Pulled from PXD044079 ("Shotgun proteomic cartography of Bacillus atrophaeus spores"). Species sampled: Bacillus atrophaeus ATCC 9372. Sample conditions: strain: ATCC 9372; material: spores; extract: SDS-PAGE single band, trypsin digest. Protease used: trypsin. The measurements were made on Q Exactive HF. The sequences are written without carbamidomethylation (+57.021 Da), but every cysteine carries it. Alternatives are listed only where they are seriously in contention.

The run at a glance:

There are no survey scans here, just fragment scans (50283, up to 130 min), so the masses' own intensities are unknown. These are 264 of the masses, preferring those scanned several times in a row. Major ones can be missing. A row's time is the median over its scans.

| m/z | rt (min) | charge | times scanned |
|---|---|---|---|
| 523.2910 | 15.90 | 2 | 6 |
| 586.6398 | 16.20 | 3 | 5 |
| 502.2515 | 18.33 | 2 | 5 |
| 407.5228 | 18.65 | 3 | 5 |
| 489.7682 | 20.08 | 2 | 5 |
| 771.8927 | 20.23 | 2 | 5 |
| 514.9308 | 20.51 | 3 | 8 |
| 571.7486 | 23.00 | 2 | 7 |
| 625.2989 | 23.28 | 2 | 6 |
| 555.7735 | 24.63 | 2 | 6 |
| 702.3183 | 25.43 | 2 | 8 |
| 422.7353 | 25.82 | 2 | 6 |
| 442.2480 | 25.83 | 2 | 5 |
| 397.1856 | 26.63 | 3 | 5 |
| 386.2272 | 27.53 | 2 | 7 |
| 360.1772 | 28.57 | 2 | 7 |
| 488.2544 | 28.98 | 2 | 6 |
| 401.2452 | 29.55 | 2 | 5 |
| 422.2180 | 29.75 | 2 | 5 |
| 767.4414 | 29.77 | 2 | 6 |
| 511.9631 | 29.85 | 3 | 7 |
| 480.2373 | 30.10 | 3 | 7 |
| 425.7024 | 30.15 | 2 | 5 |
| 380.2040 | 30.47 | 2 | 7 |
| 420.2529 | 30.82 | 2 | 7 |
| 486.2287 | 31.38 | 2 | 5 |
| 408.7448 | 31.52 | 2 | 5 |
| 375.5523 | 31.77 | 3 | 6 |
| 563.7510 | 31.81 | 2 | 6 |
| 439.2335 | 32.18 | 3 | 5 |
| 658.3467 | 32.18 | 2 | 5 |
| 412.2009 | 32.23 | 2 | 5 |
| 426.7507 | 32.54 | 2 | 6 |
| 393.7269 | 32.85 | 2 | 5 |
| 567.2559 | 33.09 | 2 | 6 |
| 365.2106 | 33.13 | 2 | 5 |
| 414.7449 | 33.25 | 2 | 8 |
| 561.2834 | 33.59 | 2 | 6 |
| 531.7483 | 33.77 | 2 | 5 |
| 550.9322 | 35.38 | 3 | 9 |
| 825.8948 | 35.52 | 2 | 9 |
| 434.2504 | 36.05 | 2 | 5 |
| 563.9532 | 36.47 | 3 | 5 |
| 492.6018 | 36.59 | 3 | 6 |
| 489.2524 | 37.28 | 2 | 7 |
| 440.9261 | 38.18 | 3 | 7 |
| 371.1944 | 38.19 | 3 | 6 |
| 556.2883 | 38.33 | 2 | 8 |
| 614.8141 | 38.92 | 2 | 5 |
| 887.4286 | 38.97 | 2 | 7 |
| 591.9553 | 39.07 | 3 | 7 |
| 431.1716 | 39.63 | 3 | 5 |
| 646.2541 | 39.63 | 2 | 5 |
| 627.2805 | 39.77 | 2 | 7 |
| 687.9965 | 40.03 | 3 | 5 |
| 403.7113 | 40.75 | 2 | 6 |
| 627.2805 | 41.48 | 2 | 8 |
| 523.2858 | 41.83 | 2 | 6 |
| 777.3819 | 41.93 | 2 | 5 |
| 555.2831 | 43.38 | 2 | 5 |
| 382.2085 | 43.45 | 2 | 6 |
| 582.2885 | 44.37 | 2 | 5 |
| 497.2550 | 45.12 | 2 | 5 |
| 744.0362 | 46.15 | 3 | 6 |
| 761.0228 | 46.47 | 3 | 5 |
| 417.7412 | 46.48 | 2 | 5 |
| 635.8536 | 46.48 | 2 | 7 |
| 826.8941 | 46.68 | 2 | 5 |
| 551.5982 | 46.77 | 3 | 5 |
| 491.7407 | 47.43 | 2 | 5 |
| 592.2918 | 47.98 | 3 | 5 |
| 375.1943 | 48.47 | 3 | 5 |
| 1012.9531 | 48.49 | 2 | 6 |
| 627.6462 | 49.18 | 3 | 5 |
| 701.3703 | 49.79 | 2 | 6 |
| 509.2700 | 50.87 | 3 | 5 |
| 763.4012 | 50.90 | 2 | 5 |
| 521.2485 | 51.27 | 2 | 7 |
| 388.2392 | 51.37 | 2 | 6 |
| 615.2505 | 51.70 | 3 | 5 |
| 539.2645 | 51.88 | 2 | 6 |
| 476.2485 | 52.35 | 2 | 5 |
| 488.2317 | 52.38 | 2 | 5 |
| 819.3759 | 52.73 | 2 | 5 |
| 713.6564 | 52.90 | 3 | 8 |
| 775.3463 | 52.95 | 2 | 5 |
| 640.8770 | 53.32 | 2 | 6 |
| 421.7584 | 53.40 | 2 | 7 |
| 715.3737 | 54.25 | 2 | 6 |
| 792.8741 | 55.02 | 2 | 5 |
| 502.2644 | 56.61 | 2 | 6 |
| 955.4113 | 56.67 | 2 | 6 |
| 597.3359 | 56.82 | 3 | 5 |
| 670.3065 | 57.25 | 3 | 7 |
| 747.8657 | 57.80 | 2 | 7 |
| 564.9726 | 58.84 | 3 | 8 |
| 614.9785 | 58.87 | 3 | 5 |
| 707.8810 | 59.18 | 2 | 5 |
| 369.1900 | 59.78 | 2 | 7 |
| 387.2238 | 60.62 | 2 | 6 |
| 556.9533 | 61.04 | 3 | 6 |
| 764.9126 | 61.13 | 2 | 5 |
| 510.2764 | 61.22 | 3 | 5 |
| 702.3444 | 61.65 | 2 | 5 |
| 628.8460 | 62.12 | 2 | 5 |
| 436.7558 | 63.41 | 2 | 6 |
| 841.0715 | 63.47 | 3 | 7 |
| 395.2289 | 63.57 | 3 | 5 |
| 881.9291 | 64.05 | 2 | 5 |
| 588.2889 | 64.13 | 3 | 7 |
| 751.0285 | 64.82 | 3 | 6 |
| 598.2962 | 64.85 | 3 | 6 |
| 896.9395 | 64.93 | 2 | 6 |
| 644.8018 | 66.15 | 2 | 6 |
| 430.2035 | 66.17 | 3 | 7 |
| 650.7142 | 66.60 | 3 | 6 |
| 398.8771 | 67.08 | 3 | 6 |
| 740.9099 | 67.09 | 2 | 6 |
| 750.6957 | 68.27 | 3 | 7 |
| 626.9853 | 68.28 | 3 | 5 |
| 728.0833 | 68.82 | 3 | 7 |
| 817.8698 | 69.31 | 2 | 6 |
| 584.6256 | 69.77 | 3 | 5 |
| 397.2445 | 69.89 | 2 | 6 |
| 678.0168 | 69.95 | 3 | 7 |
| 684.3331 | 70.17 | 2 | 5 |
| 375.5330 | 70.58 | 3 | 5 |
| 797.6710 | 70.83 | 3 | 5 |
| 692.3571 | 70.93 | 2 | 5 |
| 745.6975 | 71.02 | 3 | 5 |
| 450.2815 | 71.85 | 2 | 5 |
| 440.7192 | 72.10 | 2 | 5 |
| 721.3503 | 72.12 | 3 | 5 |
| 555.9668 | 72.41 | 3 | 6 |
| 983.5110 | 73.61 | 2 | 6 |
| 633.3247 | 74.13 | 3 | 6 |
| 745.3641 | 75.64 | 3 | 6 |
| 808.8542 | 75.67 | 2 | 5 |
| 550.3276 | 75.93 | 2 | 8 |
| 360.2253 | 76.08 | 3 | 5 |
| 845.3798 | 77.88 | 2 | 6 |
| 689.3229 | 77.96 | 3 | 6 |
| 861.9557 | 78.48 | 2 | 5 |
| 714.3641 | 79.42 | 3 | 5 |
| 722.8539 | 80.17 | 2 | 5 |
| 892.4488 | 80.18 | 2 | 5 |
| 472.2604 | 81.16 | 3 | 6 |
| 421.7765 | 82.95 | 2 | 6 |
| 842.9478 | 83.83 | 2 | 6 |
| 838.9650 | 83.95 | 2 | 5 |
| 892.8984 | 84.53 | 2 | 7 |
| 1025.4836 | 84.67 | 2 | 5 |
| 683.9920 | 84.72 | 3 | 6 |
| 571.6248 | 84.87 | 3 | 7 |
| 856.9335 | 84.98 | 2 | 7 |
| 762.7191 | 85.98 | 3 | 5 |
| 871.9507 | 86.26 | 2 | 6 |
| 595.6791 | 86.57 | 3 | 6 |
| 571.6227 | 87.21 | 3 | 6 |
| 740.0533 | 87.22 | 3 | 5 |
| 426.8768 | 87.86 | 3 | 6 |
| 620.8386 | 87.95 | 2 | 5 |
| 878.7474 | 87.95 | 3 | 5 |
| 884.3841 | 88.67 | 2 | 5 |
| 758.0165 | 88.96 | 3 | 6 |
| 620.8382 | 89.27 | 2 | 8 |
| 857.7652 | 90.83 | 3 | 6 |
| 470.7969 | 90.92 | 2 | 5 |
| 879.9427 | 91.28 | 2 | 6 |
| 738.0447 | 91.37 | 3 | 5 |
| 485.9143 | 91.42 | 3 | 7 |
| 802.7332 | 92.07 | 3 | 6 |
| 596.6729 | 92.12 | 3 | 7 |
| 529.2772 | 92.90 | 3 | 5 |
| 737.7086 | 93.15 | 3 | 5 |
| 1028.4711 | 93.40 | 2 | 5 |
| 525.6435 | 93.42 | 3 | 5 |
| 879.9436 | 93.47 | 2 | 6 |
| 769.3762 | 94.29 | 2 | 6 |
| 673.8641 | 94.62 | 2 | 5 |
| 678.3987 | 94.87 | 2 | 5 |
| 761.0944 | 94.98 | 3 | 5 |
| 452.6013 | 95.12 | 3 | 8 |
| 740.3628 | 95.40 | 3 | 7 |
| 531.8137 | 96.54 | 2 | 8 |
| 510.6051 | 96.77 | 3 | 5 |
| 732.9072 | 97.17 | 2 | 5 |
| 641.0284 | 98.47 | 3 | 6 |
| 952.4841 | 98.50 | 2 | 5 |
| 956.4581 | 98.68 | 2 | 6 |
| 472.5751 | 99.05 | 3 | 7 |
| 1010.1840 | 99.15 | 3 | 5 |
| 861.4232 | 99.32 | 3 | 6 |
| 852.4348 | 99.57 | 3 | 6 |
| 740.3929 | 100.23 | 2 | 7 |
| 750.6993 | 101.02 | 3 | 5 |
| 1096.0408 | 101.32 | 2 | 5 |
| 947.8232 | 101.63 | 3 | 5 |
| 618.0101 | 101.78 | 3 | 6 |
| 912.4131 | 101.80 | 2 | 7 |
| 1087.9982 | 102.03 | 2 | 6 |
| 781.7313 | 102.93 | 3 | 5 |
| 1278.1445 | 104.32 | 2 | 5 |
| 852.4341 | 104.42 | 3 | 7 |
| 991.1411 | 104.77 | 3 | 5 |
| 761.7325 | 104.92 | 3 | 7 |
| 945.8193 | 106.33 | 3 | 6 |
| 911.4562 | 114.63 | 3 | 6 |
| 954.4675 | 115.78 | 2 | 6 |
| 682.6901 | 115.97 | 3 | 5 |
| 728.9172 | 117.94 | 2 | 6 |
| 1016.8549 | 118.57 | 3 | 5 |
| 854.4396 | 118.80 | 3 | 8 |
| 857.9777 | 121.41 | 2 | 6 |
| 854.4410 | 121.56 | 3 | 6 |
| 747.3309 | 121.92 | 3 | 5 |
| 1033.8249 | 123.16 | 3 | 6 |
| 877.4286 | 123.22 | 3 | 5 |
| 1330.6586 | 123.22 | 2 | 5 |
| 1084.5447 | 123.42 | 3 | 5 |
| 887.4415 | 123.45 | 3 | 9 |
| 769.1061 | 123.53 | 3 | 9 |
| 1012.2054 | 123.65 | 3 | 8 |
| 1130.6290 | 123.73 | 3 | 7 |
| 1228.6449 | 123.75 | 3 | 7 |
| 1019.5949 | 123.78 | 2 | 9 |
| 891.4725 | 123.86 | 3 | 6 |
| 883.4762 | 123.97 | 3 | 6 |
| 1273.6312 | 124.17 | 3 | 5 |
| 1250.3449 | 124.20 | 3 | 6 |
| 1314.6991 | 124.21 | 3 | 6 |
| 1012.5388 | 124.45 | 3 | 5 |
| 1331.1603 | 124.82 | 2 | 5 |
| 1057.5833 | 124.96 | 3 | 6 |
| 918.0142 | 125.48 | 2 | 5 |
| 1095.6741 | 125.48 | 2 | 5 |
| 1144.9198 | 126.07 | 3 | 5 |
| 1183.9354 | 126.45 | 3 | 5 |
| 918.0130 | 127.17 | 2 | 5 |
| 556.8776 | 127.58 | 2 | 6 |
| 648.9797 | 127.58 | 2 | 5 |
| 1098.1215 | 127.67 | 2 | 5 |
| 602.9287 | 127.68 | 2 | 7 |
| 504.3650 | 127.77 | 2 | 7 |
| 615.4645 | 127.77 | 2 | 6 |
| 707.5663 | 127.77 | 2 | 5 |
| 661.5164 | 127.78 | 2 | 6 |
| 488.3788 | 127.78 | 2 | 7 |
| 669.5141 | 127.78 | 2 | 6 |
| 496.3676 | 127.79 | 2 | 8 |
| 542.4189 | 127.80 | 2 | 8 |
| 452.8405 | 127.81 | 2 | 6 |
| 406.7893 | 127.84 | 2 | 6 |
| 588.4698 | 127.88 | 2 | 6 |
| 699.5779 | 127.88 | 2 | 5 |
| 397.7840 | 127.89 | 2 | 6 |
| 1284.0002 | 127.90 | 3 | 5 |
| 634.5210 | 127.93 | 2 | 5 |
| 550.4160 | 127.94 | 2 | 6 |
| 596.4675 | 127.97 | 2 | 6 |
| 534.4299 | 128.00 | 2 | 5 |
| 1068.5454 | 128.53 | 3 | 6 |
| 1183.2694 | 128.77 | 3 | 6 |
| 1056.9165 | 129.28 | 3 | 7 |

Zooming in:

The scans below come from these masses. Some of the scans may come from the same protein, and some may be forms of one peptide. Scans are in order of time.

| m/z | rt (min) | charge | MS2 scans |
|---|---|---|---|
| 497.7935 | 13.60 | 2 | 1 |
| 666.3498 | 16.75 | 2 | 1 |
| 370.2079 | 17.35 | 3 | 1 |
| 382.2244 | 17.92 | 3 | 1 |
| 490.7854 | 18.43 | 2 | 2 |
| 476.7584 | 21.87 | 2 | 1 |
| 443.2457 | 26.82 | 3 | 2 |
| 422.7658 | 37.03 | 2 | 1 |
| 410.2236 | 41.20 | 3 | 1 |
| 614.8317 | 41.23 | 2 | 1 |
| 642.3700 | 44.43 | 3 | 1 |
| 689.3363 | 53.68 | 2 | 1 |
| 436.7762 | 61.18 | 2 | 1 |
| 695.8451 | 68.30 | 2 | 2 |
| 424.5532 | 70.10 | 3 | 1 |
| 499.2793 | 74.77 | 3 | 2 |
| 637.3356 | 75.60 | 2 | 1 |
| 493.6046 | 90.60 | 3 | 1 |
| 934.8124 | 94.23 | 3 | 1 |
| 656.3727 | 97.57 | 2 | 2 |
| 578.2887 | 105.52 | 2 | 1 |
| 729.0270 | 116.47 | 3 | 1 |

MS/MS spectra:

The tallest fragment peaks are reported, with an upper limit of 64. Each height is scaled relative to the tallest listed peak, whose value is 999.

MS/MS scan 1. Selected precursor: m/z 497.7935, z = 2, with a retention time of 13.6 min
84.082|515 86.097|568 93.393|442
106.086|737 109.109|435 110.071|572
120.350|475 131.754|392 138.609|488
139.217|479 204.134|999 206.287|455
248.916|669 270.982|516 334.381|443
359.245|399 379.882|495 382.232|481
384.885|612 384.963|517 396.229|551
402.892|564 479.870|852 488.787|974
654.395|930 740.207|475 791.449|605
Proposed peptide: LRALAEHGK (fairly confident, 90%)
Peak identities: 84.082 immonium K-NH3, 86.097 immonium L/I, 110.071 immonium H, 204.134 y2+, 396.229 b7++, 488.787 precursor-H2O++, 654.395 b6+, 791.449 b7+

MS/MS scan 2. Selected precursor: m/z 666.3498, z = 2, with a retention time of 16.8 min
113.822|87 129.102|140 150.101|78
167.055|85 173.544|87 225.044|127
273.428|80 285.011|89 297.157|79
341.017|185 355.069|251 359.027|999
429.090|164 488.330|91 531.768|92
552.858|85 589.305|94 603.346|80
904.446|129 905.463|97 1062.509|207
Proposed peptide: GVISAADDDKGRK (fairly confident, 90%)
Peak identities: 129.102 a2+, 488.330 y4+, 531.768 y10++, 603.346 y5+, 904.446 y8+, 1062.509 y10+

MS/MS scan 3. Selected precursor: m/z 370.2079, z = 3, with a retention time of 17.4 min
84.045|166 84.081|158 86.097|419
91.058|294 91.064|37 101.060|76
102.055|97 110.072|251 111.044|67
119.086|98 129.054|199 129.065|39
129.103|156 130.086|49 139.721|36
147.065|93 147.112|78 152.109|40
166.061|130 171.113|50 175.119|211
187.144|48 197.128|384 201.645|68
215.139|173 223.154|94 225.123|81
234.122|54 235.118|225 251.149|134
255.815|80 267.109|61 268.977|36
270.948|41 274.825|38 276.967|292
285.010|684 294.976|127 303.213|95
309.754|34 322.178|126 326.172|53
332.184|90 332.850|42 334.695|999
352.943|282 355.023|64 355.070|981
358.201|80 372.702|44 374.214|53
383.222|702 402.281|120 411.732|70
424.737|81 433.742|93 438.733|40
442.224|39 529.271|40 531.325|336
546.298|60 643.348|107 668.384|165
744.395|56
Proposed peptide: ELTPHEVKR (confident, 99%)
Peak identities: 84.045 immonium E-H2O, 84.081 immonium K-NH3, 86.097 immonium L/I, 102.055 a1+, 110.072 immonium H, 152.109 y2++, 175.119 y1+, 201.645 y3++, 215.139 a2+, 225.123 b2-H2O+, 255.815 y6+++, 303.213 y2+, 326.172 b3-H2O+, 334.695 y5++, 374.214 y6-H2O++, 383.222 y6++, 402.281 y3+, 424.737 y7-H2O++, 433.742 y7++, 531.325 y4+, 668.384 y5+

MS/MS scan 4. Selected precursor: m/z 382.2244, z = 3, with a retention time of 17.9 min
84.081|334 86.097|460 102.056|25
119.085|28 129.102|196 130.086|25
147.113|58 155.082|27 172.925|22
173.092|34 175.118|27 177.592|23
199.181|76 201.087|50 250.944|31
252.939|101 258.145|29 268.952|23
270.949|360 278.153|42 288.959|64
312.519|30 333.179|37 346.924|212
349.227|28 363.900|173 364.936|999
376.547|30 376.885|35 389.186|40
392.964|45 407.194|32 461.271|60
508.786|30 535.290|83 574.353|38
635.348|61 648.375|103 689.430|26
Proposed peptide: KAEELIKEGK (confident, 99%)
Peak identities: 84.081 immonium K-NH3, 86.097 immonium L/I, 102.056 immonium E, 129.102 y1-H2O+, 130.086 y1-NH3+, 147.113 y1+, 333.179 y3+, 376.547 precursor-NH3+++, 376.885 precursor-NH3+++ iso1, 461.271 y4+, 508.786 y9++, 574.353 y5+

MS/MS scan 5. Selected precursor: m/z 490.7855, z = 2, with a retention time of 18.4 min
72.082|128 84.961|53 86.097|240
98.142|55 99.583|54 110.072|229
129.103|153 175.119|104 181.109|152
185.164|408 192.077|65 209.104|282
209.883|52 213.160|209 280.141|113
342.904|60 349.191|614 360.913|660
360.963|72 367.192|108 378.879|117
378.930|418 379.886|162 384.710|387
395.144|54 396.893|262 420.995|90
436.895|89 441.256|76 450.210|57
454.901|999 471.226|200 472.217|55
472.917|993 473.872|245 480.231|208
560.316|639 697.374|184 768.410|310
Proposed peptide: VIAHAGVASR (confident, 99%)
Peak identities: 72.082 immonium V, 86.097 immonium L/I, 110.072 immonium H, 175.119 y1+, 185.164 a2+, 213.160 b2+, 280.141 int(AHA), 349.191 y7++, 384.710 y8++, 441.256 y9++, 560.316 y6+, 697.374 y7+, 768.410 y8+

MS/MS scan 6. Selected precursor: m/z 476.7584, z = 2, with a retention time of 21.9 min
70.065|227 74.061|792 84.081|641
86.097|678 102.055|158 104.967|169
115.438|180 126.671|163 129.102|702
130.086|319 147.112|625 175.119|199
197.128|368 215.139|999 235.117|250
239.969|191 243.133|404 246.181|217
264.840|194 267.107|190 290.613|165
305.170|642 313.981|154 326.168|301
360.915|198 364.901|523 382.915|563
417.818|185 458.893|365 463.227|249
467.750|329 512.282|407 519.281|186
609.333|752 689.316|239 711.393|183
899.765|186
Compared with scan 3, this peptide measures about 156.10 Da lighter. Moved by the same mass, divided by the ion's charge: that scan's y2+ to 147.112 (y1+ here), y3+ to 246.181 (y2+ here), y5+ to 512.282 (y4+ here), y6++ to 305.170 (y5++ here).
Proposed peptide: ELTPHEVK (confident, 99%)
Peak identities: 70.065 immonium P, 74.061 immonium T, 84.081 immonium K-NH3, 86.097 immonium L/I, 102.055 a1+, 129.102 y1-H2O+, 130.086 y1-NH3+, 147.112 y1+, 215.139 a2+, 235.117 int(PH), 243.133 b2+, 246.181 y2+, 267.107 int(HE), 305.170 y5++, 326.168 b3-H2O+, 463.227 int(PHEV), 467.750 precursor-H2O++, 512.282 y4+, 609.333 y5+

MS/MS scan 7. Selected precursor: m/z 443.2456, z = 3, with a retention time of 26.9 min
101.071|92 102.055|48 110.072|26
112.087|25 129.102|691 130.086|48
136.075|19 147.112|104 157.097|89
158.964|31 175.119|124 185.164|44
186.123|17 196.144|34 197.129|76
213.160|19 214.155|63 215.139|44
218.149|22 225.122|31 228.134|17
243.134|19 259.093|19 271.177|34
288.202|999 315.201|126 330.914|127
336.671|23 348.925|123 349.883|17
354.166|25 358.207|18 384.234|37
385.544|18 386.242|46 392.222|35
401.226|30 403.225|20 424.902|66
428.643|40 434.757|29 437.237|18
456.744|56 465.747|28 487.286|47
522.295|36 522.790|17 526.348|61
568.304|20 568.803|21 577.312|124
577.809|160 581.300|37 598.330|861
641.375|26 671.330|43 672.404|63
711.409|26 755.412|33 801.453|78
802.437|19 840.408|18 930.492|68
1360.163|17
Proposed peptide: GVQLEEGKTAPAK (confident, 99%)
Peak identities: 101.071 immonium Q, 102.055 immonium E, 129.102 a2+, 130.086 y1-NH3+, 147.112 y1+, 157.097 b2+, 218.149 y2+, 315.201 y3+, 358.207 int(GKTA), 386.242 y4+, 392.222 y8-H2O++, 401.226 y8++, 437.237 precursor-H2O+++, 456.744 y9-H2O++, 465.747 y9++, 487.286 y5+, 522.295 y10++, 577.312 y11-H2O++, 577.809 y11-NH3++, 672.404 y7+, 801.453 y8+, 930.492 y9+

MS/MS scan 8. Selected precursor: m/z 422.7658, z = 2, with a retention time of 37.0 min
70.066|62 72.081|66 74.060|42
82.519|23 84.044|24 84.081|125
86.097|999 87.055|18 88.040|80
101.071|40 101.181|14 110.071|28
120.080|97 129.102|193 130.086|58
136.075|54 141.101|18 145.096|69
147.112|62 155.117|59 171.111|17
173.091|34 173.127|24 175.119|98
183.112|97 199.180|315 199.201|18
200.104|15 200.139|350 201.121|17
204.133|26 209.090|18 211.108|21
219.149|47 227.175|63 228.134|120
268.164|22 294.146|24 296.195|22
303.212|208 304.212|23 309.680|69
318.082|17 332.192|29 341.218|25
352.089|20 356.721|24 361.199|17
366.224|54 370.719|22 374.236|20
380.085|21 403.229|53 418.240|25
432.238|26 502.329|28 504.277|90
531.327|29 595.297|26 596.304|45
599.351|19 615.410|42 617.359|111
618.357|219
Proposed peptide: LLSLDKR (confident, 99%)
Peak identities: 84.081 immonium K-NH3, 86.097 immonium L/I, 88.040 immonium D, 173.127 int(LS-CO), 175.119 y1+, 183.112 int(LS-H2O), 199.180 a2+, 201.121 int(LS), 227.175 b2+, 296.195 b3-H2O+, 303.212 y2+, 309.680 y5++, 366.224 y6++, 418.240 y3+, 531.327 y4+, 618.357 y5+
Apparently also in the isolation window: NLLTAQGK (2+, m/z 422.75): 147.112 y1+, 204.133 y2+, 228.134 b2+, 332.192 y3+, 341.218 b3+, 403.229 y4+, 504.277 y5+, 617.359 y6+

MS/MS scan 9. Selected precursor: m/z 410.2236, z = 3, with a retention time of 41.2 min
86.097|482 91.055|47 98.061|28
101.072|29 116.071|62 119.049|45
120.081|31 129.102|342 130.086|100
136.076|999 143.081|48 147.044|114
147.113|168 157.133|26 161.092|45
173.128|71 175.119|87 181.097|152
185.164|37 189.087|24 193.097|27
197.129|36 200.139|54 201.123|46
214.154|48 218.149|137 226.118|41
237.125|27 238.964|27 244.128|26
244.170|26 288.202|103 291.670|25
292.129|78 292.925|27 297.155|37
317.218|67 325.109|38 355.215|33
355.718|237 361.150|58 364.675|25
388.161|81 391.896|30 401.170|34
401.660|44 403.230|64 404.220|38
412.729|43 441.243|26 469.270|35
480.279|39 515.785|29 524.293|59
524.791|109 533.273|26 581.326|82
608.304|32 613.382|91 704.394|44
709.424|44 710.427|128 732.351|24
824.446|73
Proposed peptide: YQIDKTYVAK (confident, 99%)
Peak identities: 86.097 immonium L/I, 101.072 immonium Q, 129.102 y1-H2O+, 130.086 y1-NH3+, 136.076 immonium Y, 147.113 y1+, 200.139 y2-H2O+, 201.123 y2-NH3+, 218.149 y2+, 244.128 int(DK), 292.129 b2+, 317.218 y3+, 355.215 y6++, 404.220 precursor-H2O+++, 412.729 y7++, 469.270 y8++, 480.279 y4+, 524.293 y9-H2O++, 524.791 y9-NH3++, 581.326 y5+, 709.424 y6+, 732.351 b6-NH3+, 824.446 y7+

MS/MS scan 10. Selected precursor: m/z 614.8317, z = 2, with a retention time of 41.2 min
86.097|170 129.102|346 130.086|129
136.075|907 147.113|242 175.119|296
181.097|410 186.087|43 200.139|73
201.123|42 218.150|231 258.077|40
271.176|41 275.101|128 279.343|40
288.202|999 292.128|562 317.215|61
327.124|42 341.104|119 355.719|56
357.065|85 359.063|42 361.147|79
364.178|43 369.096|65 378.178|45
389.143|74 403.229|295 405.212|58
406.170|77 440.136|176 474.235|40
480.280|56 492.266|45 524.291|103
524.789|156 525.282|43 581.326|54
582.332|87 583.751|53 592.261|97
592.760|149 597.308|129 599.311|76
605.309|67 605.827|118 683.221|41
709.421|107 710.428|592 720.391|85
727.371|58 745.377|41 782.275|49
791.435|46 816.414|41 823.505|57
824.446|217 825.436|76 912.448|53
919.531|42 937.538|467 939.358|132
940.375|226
The same neutral mass as scan 9, at another charge and at about the same time. The peaks in common include that scan's b2+, y1+, y2+, y3+, y4+, y5+, y6+ and y7+.
Proposed peptide: YQIDKTYVAK (confident, 99%)
Peak identities: 86.097 immonium L/I, 129.102 y1-H2O+, 130.086 y1-NH3+, 136.075 immonium Y, 147.113 y1+, 200.139 y2-H2O+, 201.123 y2-NH3+, 218.150 y2+, 275.101 b2-NH3+, 292.128 b2+, 317.215 y3+, 405.212 b3+, 480.280 y4+, 524.291 y9-H2O++, 524.789 y9-NH3++, 581.326 y5+, 605.827 precursor-H2O++, 709.421 y6+, 824.446 y7+, 912.448 b7+, 919.531 y8-H2O+, 937.538 y8+

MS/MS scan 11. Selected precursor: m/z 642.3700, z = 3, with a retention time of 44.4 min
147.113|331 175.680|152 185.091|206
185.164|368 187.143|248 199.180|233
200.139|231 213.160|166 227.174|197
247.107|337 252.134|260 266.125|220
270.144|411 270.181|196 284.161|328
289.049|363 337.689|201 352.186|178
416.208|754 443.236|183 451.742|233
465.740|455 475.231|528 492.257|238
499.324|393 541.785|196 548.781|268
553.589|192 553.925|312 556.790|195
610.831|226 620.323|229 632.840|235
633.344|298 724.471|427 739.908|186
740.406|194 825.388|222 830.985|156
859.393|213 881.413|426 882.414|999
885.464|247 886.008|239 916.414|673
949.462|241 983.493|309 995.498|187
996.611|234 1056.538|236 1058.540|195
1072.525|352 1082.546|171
Proposed peptide: HQVLSHEVISAPKPIAAK (leaning, 70%)
Peak identities: 147.113 y1+, 200.139 y2-H2O+, 266.125 b2+, 416.208 b7++, 465.740 b8++, 499.324 y5+, 556.790 b10-H2O++, 724.471 y7+, 886.008 y17-NH3++

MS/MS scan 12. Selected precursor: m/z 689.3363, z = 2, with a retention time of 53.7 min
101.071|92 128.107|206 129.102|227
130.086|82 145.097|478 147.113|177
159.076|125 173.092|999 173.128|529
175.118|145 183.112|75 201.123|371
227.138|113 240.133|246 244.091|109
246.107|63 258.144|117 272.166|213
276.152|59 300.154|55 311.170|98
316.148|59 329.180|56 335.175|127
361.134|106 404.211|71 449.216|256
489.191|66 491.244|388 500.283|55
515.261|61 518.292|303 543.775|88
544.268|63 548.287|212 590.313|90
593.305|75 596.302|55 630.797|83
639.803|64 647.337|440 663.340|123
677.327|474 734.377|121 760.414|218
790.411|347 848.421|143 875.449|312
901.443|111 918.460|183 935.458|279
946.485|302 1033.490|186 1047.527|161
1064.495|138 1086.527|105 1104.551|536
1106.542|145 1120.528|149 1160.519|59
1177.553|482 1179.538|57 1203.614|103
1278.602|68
Proposed peptide: VTGSDQIEVNGMK (confident, 99%)
Peak identities: 101.071 immonium Q, 129.102 y1-H2O+, 130.086 y1-NH3+, 147.113 y1+, 173.128 a2+, 183.112 b2-H2O+, 201.123 b2+, 240.133 b3-H2O+, 246.107 int(TGS), 258.144 b3+, 335.175 y3+, 361.134 int(TGSD), 449.216 y4+, 548.287 y5+, 630.797 y12-H2O++, 639.803 y12++, 677.327 y6+, 790.411 y7+, 901.443 y8-NH3+, 918.460 y8+, 1033.490 y9+, 1120.528 y10+, 1160.519 y11-NH3+, 1177.553 y11+, 1278.602 y12+
Apparently also in the isolation window: TAVGTADLGVSQEK (2+, m/z 688.36): 173.092 b2+, 329.180 b4+, 404.211 y3+, 491.244 y4+, 590.313 y5+, 647.337 y6+, 760.414 y7+, 875.449 y8+, 946.485 y9+, 1047.527 y10+, 1104.551 y11+, 1203.614 y12+

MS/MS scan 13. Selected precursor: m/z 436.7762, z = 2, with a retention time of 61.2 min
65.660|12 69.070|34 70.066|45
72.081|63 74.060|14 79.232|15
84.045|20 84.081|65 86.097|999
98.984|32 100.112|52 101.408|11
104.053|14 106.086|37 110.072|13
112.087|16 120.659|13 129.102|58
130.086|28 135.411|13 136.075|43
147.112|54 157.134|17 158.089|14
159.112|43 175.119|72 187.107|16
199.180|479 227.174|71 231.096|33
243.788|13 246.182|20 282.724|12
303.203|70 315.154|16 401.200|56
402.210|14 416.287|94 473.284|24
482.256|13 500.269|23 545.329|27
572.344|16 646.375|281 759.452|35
Proposed peptide: IITELGVK (confident, 99%)
Peak identities: 72.081 immonium V, 74.060 immonium T, 84.045 immonium E-H2O, 84.081 immonium K-NH3, 86.097 immonium L/I, 129.102 y1-H2O+, 130.086 y1-NH3+, 147.112 y1+, 199.180 a2+, 227.174 b2+, 231.096 int(TE), 246.182 y2+, 303.203 y3+, 401.200 int(TELG), 416.287 y4+, 545.329 y5+, 646.375 y6+, 759.452 y7+

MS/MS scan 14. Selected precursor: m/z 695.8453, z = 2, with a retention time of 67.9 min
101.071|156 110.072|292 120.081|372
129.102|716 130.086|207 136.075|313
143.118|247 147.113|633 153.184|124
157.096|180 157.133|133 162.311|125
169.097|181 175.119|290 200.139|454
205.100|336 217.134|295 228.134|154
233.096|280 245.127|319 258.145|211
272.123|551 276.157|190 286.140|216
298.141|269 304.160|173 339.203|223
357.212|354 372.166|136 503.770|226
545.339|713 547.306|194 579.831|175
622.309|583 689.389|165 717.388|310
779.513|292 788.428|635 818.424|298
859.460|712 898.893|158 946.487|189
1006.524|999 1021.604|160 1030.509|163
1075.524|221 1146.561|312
Proposed peptide: FPAEQEAAASLEK (confident, 99%)
Peak identities: 101.071 immonium Q, 120.081 immonium F, 129.102 y1-H2O+, 130.086 y1-NH3+, 147.113 y1+, 217.134 a2+, 245.127 b2+, 258.145 y2-H2O+, 276.157 y2+, 298.141 int(PAE), 547.306 y5+, 622.309 y12++, 689.389 y7+, 818.424 y8+, 946.487 y9+, 1075.524 y10+, 1146.561 y11+
Apparently also in the isolation window: VDGIFAAGDIREK (2+, m/z 695.87): 272.123 b3+, 545.339 y4+, 717.388 y6+, 788.428 y7+, 859.460 y8+, 1006.524 y9+

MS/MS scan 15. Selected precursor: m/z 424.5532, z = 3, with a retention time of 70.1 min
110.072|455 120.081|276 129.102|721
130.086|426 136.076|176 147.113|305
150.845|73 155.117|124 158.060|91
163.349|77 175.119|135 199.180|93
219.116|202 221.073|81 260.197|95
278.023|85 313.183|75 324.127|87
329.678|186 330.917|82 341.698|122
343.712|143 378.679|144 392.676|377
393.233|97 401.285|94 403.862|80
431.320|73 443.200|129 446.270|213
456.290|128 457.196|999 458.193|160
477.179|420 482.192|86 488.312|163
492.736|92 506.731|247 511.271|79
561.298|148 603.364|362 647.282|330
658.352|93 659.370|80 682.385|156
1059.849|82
Proposed peptide: M[Oxidation]FE[Dehydrated]AIGHEVLK (fairly confident, 85%)
Peak identities: 110.072 immonium H, 120.081 immonium F, 129.102 y1-H2O+, 130.086 y1-NH3+, 147.113 y1+, 260.197 y2+, 313.183 y5++, 324.127 int(GHE), 341.698 y6++, 392.676 b7++, 457.196 b8++, 477.179 b4+, 488.312 y4+, 506.731 b9++, 647.282 b6+, 682.385 y6+

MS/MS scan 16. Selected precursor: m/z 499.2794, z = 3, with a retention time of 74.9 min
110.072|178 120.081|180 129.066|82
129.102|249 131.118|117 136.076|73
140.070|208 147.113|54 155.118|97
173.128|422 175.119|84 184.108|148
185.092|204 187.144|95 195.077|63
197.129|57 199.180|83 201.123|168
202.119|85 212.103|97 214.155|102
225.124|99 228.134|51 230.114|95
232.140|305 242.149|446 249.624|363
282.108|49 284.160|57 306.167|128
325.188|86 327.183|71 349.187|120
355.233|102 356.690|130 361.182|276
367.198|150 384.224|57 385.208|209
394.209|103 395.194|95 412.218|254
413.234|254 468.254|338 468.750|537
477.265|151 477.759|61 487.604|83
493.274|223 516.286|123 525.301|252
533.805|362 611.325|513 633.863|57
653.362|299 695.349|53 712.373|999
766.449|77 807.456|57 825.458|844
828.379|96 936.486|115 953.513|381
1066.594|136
Proposed peptide: QTSIIQLTIHEGR (confident, 99%)
Peak identities: 110.072 immonium H, 173.128 int(SI-CO), 175.119 y1+, 201.123 int(SI), 202.119 a2+, 212.103 b2-H2O+, 214.155 int(IQ-CO), 230.114 b2+, 232.140 y2+, 242.149 int(IQ), 249.624 y4++, 306.167 y5++, 355.233 int(IIQ), 356.690 y6++, 361.182 y3+, 412.218 b4-H2O+, 413.234 y7++, 468.254 y8-H2O++, 468.750 y8-NH3++, 477.265 y8++, 493.274 precursor-H2O+++, 525.301 b5-H2O+, 533.805 y9++, 611.325 y5+, 633.863 y11++, 653.362 b6-H2O+, 695.349 y6-NH3+, 712.373 y6+, 766.449 b7-H2O+, 807.456 y7-H2O+, 825.458 y7+, 936.486 y8-NH3+, 953.513 y8+, 1066.594 y9+

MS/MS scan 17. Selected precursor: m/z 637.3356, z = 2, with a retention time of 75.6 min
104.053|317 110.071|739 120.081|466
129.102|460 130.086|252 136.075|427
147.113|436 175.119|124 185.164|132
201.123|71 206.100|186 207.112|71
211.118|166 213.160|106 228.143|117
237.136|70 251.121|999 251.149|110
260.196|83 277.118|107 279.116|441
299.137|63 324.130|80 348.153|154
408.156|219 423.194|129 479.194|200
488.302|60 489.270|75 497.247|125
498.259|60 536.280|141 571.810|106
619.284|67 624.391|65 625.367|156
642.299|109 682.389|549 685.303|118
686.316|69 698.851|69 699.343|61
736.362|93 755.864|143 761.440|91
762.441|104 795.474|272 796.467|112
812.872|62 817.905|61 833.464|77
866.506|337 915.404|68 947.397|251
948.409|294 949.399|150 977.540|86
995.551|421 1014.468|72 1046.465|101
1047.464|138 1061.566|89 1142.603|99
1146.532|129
Against scan 15, this peptide measures about 2.02 Da heavier. Shared peaks include that scan's y1+, y2+, y4+ and y6+. Shifted by that mass: scan 15's b4+ to 479.194.
Proposed peptide: MFEAIGHEVLK (confident, 99%)
Peak identities: 104.053 immonium M, 110.071 immonium H, 120.081 immonium F, 129.102 y1-H2O+, 130.086 y1-NH3+, 147.113 y1+, 185.164 int(VL-CO), 213.160 int(VL), 251.121 a2+, 260.196 y2+, 277.118 int(FE), 279.116 b2+, 324.130 int(GHE), 348.153 int(FEA), 408.156 b3+, 423.194 int(GHEV), 479.194 b4+, 488.302 y4+, 489.270 y9-H2O++, 571.810 y10++, 625.367 y5+, 682.389 y6+, 795.474 y7+, 866.506 y8+, 915.404 b8+, 977.540 y9-H2O+, 995.551 y9+, 1014.468 b9+, 1142.603 y10+
Apparently also in the isolation window: ARPGDMGFDVVHLNLHK (3+, m/z 636.00): 228.143 b2+, 497.247 b5+, 685.303 b7+, 761.440 y6+, 947.397 b9+, 1046.465 b10+

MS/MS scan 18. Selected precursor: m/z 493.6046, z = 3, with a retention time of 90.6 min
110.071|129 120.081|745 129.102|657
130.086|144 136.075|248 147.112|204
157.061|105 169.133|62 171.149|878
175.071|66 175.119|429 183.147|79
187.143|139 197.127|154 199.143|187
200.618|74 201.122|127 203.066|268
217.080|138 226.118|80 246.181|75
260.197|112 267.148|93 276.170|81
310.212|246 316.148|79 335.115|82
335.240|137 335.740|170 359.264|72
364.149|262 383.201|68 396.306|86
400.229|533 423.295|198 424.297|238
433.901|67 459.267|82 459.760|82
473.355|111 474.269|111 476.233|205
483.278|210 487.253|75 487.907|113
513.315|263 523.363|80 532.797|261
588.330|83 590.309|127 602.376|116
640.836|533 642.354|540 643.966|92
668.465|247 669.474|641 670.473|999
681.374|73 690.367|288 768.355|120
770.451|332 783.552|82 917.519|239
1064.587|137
Proposed peptide: VVTDFFKEIPQR (confident, 99%)
Peak identities: 120.081 immonium F, 171.149 a2+, 175.119 y1+, 199.143 b2+, 200.618 y3++, 201.122 int(VT), 217.080 int(TD), 226.118 int(PQ), 276.170 int(FK), 316.148 int(VTD), 364.149 int(TDF), 383.201 y3-NH3+, 400.229 y3+, 459.267 y7++, 513.315 y4+, 532.797 y8++, 590.309 y9++, 640.836 y10++, 642.354 y5+, 690.367 y11++, 770.451 y6+, 917.519 y7+, 1064.587 y8+

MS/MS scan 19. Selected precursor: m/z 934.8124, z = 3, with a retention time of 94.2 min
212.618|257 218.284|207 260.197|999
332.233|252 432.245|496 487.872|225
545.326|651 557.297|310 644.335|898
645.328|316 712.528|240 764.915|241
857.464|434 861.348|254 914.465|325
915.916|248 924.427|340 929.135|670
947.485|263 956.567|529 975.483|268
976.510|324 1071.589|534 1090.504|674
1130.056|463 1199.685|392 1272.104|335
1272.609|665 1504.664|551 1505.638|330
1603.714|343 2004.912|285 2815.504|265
Proposed peptide: RSEIASPSFDGQNDVKDGQLIIGDLK (fairly confident, 90%)
Peak identities: 260.197 y2+, 432.245 y4+, 545.326 y5+, 557.297 b5+, 644.335 b6+, 914.465 y17++, 929.135 precursor-NH3+++, 947.485 a9+, 956.567 y9+, 975.483 b9+, 1071.589 y10+, 1090.504 b10+, 1199.685 y11+, 1272.104 b24++, 1272.609 b24++ iso1, 1504.664 b14+, 1603.714 b15+

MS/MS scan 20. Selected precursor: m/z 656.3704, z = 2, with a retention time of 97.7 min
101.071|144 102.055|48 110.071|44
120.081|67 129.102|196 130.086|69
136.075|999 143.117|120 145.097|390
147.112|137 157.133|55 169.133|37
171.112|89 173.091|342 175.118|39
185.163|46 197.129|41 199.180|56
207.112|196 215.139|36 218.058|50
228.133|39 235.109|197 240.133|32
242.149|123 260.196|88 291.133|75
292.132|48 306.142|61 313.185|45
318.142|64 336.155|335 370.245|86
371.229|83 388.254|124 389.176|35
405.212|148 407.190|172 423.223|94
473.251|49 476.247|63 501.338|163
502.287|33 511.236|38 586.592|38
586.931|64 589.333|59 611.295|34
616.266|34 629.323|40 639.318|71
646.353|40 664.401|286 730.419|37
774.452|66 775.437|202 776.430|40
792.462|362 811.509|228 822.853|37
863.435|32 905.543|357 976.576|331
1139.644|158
Proposed peptide: TAYAIQYLQLK (confident, 99%)
Peak identities: 101.071 immonium Q, 129.102 y1-H2O+, 130.086 y1-NH3+, 136.075 immonium Y, 145.097 a2+, 147.112 y1+, 173.091 b2+, 207.112 int(AY-CO), 235.109 int(AY), 242.149 int(IQ), 260.196 y2+, 306.142 int(AYA), 313.185 int(AIQ), 318.142 b3-H2O+, 336.155 b3+, 370.245 y3-H2O+, 371.229 y3-NH3+, 388.254 y3+, 389.176 b4-H2O+, 405.212 int(IQY), 407.190 b4+, 476.247 int(YAIQ), 501.338 y4+, 664.401 y5+, 775.437 y6-NH3+, 792.462 y6+, 905.543 y7+, 976.576 y8+, 1139.644 y9+

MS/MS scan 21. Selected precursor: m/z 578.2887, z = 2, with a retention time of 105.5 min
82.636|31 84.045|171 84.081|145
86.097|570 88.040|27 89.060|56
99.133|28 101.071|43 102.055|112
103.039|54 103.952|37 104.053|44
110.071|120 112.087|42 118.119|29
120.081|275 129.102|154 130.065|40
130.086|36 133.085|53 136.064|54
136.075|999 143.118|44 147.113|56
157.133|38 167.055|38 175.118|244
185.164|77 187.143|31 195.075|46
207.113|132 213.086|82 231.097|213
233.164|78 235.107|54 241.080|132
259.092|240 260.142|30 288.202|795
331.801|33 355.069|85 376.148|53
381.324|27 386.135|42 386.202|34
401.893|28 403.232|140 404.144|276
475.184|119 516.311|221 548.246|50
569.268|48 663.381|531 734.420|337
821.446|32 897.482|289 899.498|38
Proposed peptide: EEYAFLDLR (confident, 99%)
Peak identities: 84.045 immonium E-H2O, 86.097 immonium L/I, 88.040 immonium D, 102.055 a1+, 112.087 immonium R-NH3, 120.081 immonium F, 136.075 immonium Y, 175.118 y1+, 207.113 int(YA-CO), 231.097 a2+, 235.107 int(YA), 241.080 b2-H2O+, 259.092 b2+, 288.202 y2+, 386.202 y3-NH3+, 403.232 y3+, 404.144 b3-H2O+, 475.184 b4-H2O+, 516.311 y4+, 663.381 y5+, 734.420 y6+, 897.482 y7+

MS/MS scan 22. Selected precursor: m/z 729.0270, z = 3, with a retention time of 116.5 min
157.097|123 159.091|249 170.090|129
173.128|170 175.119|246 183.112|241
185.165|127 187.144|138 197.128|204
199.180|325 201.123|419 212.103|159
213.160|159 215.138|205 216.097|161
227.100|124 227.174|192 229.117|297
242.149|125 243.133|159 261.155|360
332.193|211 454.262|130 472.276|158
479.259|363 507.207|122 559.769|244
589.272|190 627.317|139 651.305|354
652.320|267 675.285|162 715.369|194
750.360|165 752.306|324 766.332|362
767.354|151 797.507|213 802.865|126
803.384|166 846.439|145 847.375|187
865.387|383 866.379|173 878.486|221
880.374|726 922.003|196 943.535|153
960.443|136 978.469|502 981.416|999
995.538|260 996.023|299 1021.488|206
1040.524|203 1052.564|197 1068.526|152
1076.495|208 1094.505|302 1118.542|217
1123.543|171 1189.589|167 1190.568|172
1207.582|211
Proposed peptide: LDYDTSGLLLLTNDGDFANK (confident, 99%)
Peak identities: 187.144 int(LT-CO), 197.128 int(LT-H2O), 199.180 int(LL-CO), 201.123 a2+, 215.138 int(LT), 216.097 int(TN), 227.174 int(LL), 229.117 b2+, 261.155 y2+, 332.193 y3+, 479.259 y4+, 507.207 b4+, 651.305 y6+, 652.320 y12-NH3++, 752.306 b7+, 766.332 y7+, 847.375 b8-H2O+, 865.387 b8+, 880.374 y8+, 978.469 b9+, 981.416 y9+, 1076.495 y10-H2O+, 1094.505 y10+, 1189.589 y11-H2O+, 1190.568 y11-NH3+, 1207.582 y11+

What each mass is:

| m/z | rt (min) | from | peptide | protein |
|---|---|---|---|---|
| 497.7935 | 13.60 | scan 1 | LRALAEHGK | Pseudouridine synthase (A0ABN3ZA07) |
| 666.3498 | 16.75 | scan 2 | GVISAADDDKGRK | Pseudouridine synthase (A0ABN3ZA07) |
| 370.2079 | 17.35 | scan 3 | ELTPHEVKR | Pseudouridine synthase (A0ABN3ZA07) |
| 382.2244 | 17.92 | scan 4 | KAEELIKEGK | Pseudouridine synthase (A0ABN3ZA07) |
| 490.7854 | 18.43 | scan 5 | VIAHAGVASR | Pseudouridine synthase (A0ABN3ZA07) |
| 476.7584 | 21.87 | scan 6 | ELTPHEVK | Pseudouridine synthase (A0ABN3ZA07) |
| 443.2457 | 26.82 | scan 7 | GVQLEEGKTAPAK | Pseudouridine synthase (A0ABN3ZA07) |
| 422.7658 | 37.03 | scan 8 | LLSLDKR | Pseudouridine synthase (A0ABN3ZA07) |
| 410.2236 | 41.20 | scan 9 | YQIDKTYVAK | Pseudouridine synthase (A0ABN3ZA07) |
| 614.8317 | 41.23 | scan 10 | YQIDKTYVAK | Pseudouridine synthase (A0ABN3ZA07) |
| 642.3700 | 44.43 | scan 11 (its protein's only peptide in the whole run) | HQVLSHEVISAPKPIAAK (uncertain) | DNA-binding transcriptional regulator FrlR (A0ABM5M156), if the peptide is right (rests on one peptide) |
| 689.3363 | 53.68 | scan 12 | VTGSDQIEVNGMK | Pseudouridine synthase (A0ABN3ZA07) |
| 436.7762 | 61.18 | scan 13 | IITELGVK | Pseudouridine synthase (A0ABN3ZA07) |
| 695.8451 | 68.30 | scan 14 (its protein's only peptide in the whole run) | FPAEQEAAASLEK | L-lactate permease (A0ABN3ZCU4) (rests on one peptide) |
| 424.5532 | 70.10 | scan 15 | M[Oxidation]FE[Dehydrated]AIGHEVLK | Pseudouridine synthase (A0ABN3ZA07) |
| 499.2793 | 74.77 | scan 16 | QTSIIQLTIHEGR | Pseudouridine synthase (A0ABN3ZA07) |
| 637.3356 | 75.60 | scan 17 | MFEAIGHEVLK | Pseudouridine synthase (A0ABN3ZA07) |
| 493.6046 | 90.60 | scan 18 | VVTDFFKEIPQR | Pseudouridine synthase (A0ABN3ZA07) |
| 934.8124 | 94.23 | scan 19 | RSEIASPSFDGQNDVKDGQLIIGDLK | Two-component response regulator (A0ABM5LZW8) |
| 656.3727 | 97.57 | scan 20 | TAYAIQYLQLK | ADP-ribose pyrophosphatase (A0ABM5LYD1) |
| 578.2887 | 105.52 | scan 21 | EEYAFLDLR | Pseudouridine synthase (A0ABN3ZA07) |
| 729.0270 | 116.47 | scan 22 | LDYDTSGLLLLTNDGDFANK | Pseudouridine synthase (A0ABN3ZA07) |

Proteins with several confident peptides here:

- Scans 1, 2, 3, 4, 5, 6, 7, 8, 9, 10, 12, 13, 15, 16, 17, 18, 21 and 22: 16 peptides of Pseudouridine synthase (BATR1942_09460, A0ABN3ZA07). These scans cover residues 7-16, 18-27, 34-54, 70-94, 101-120, 126-135, 151-163, 166-172, 174-186, 193-203, 207-215 and 224-241 of its 244 residues.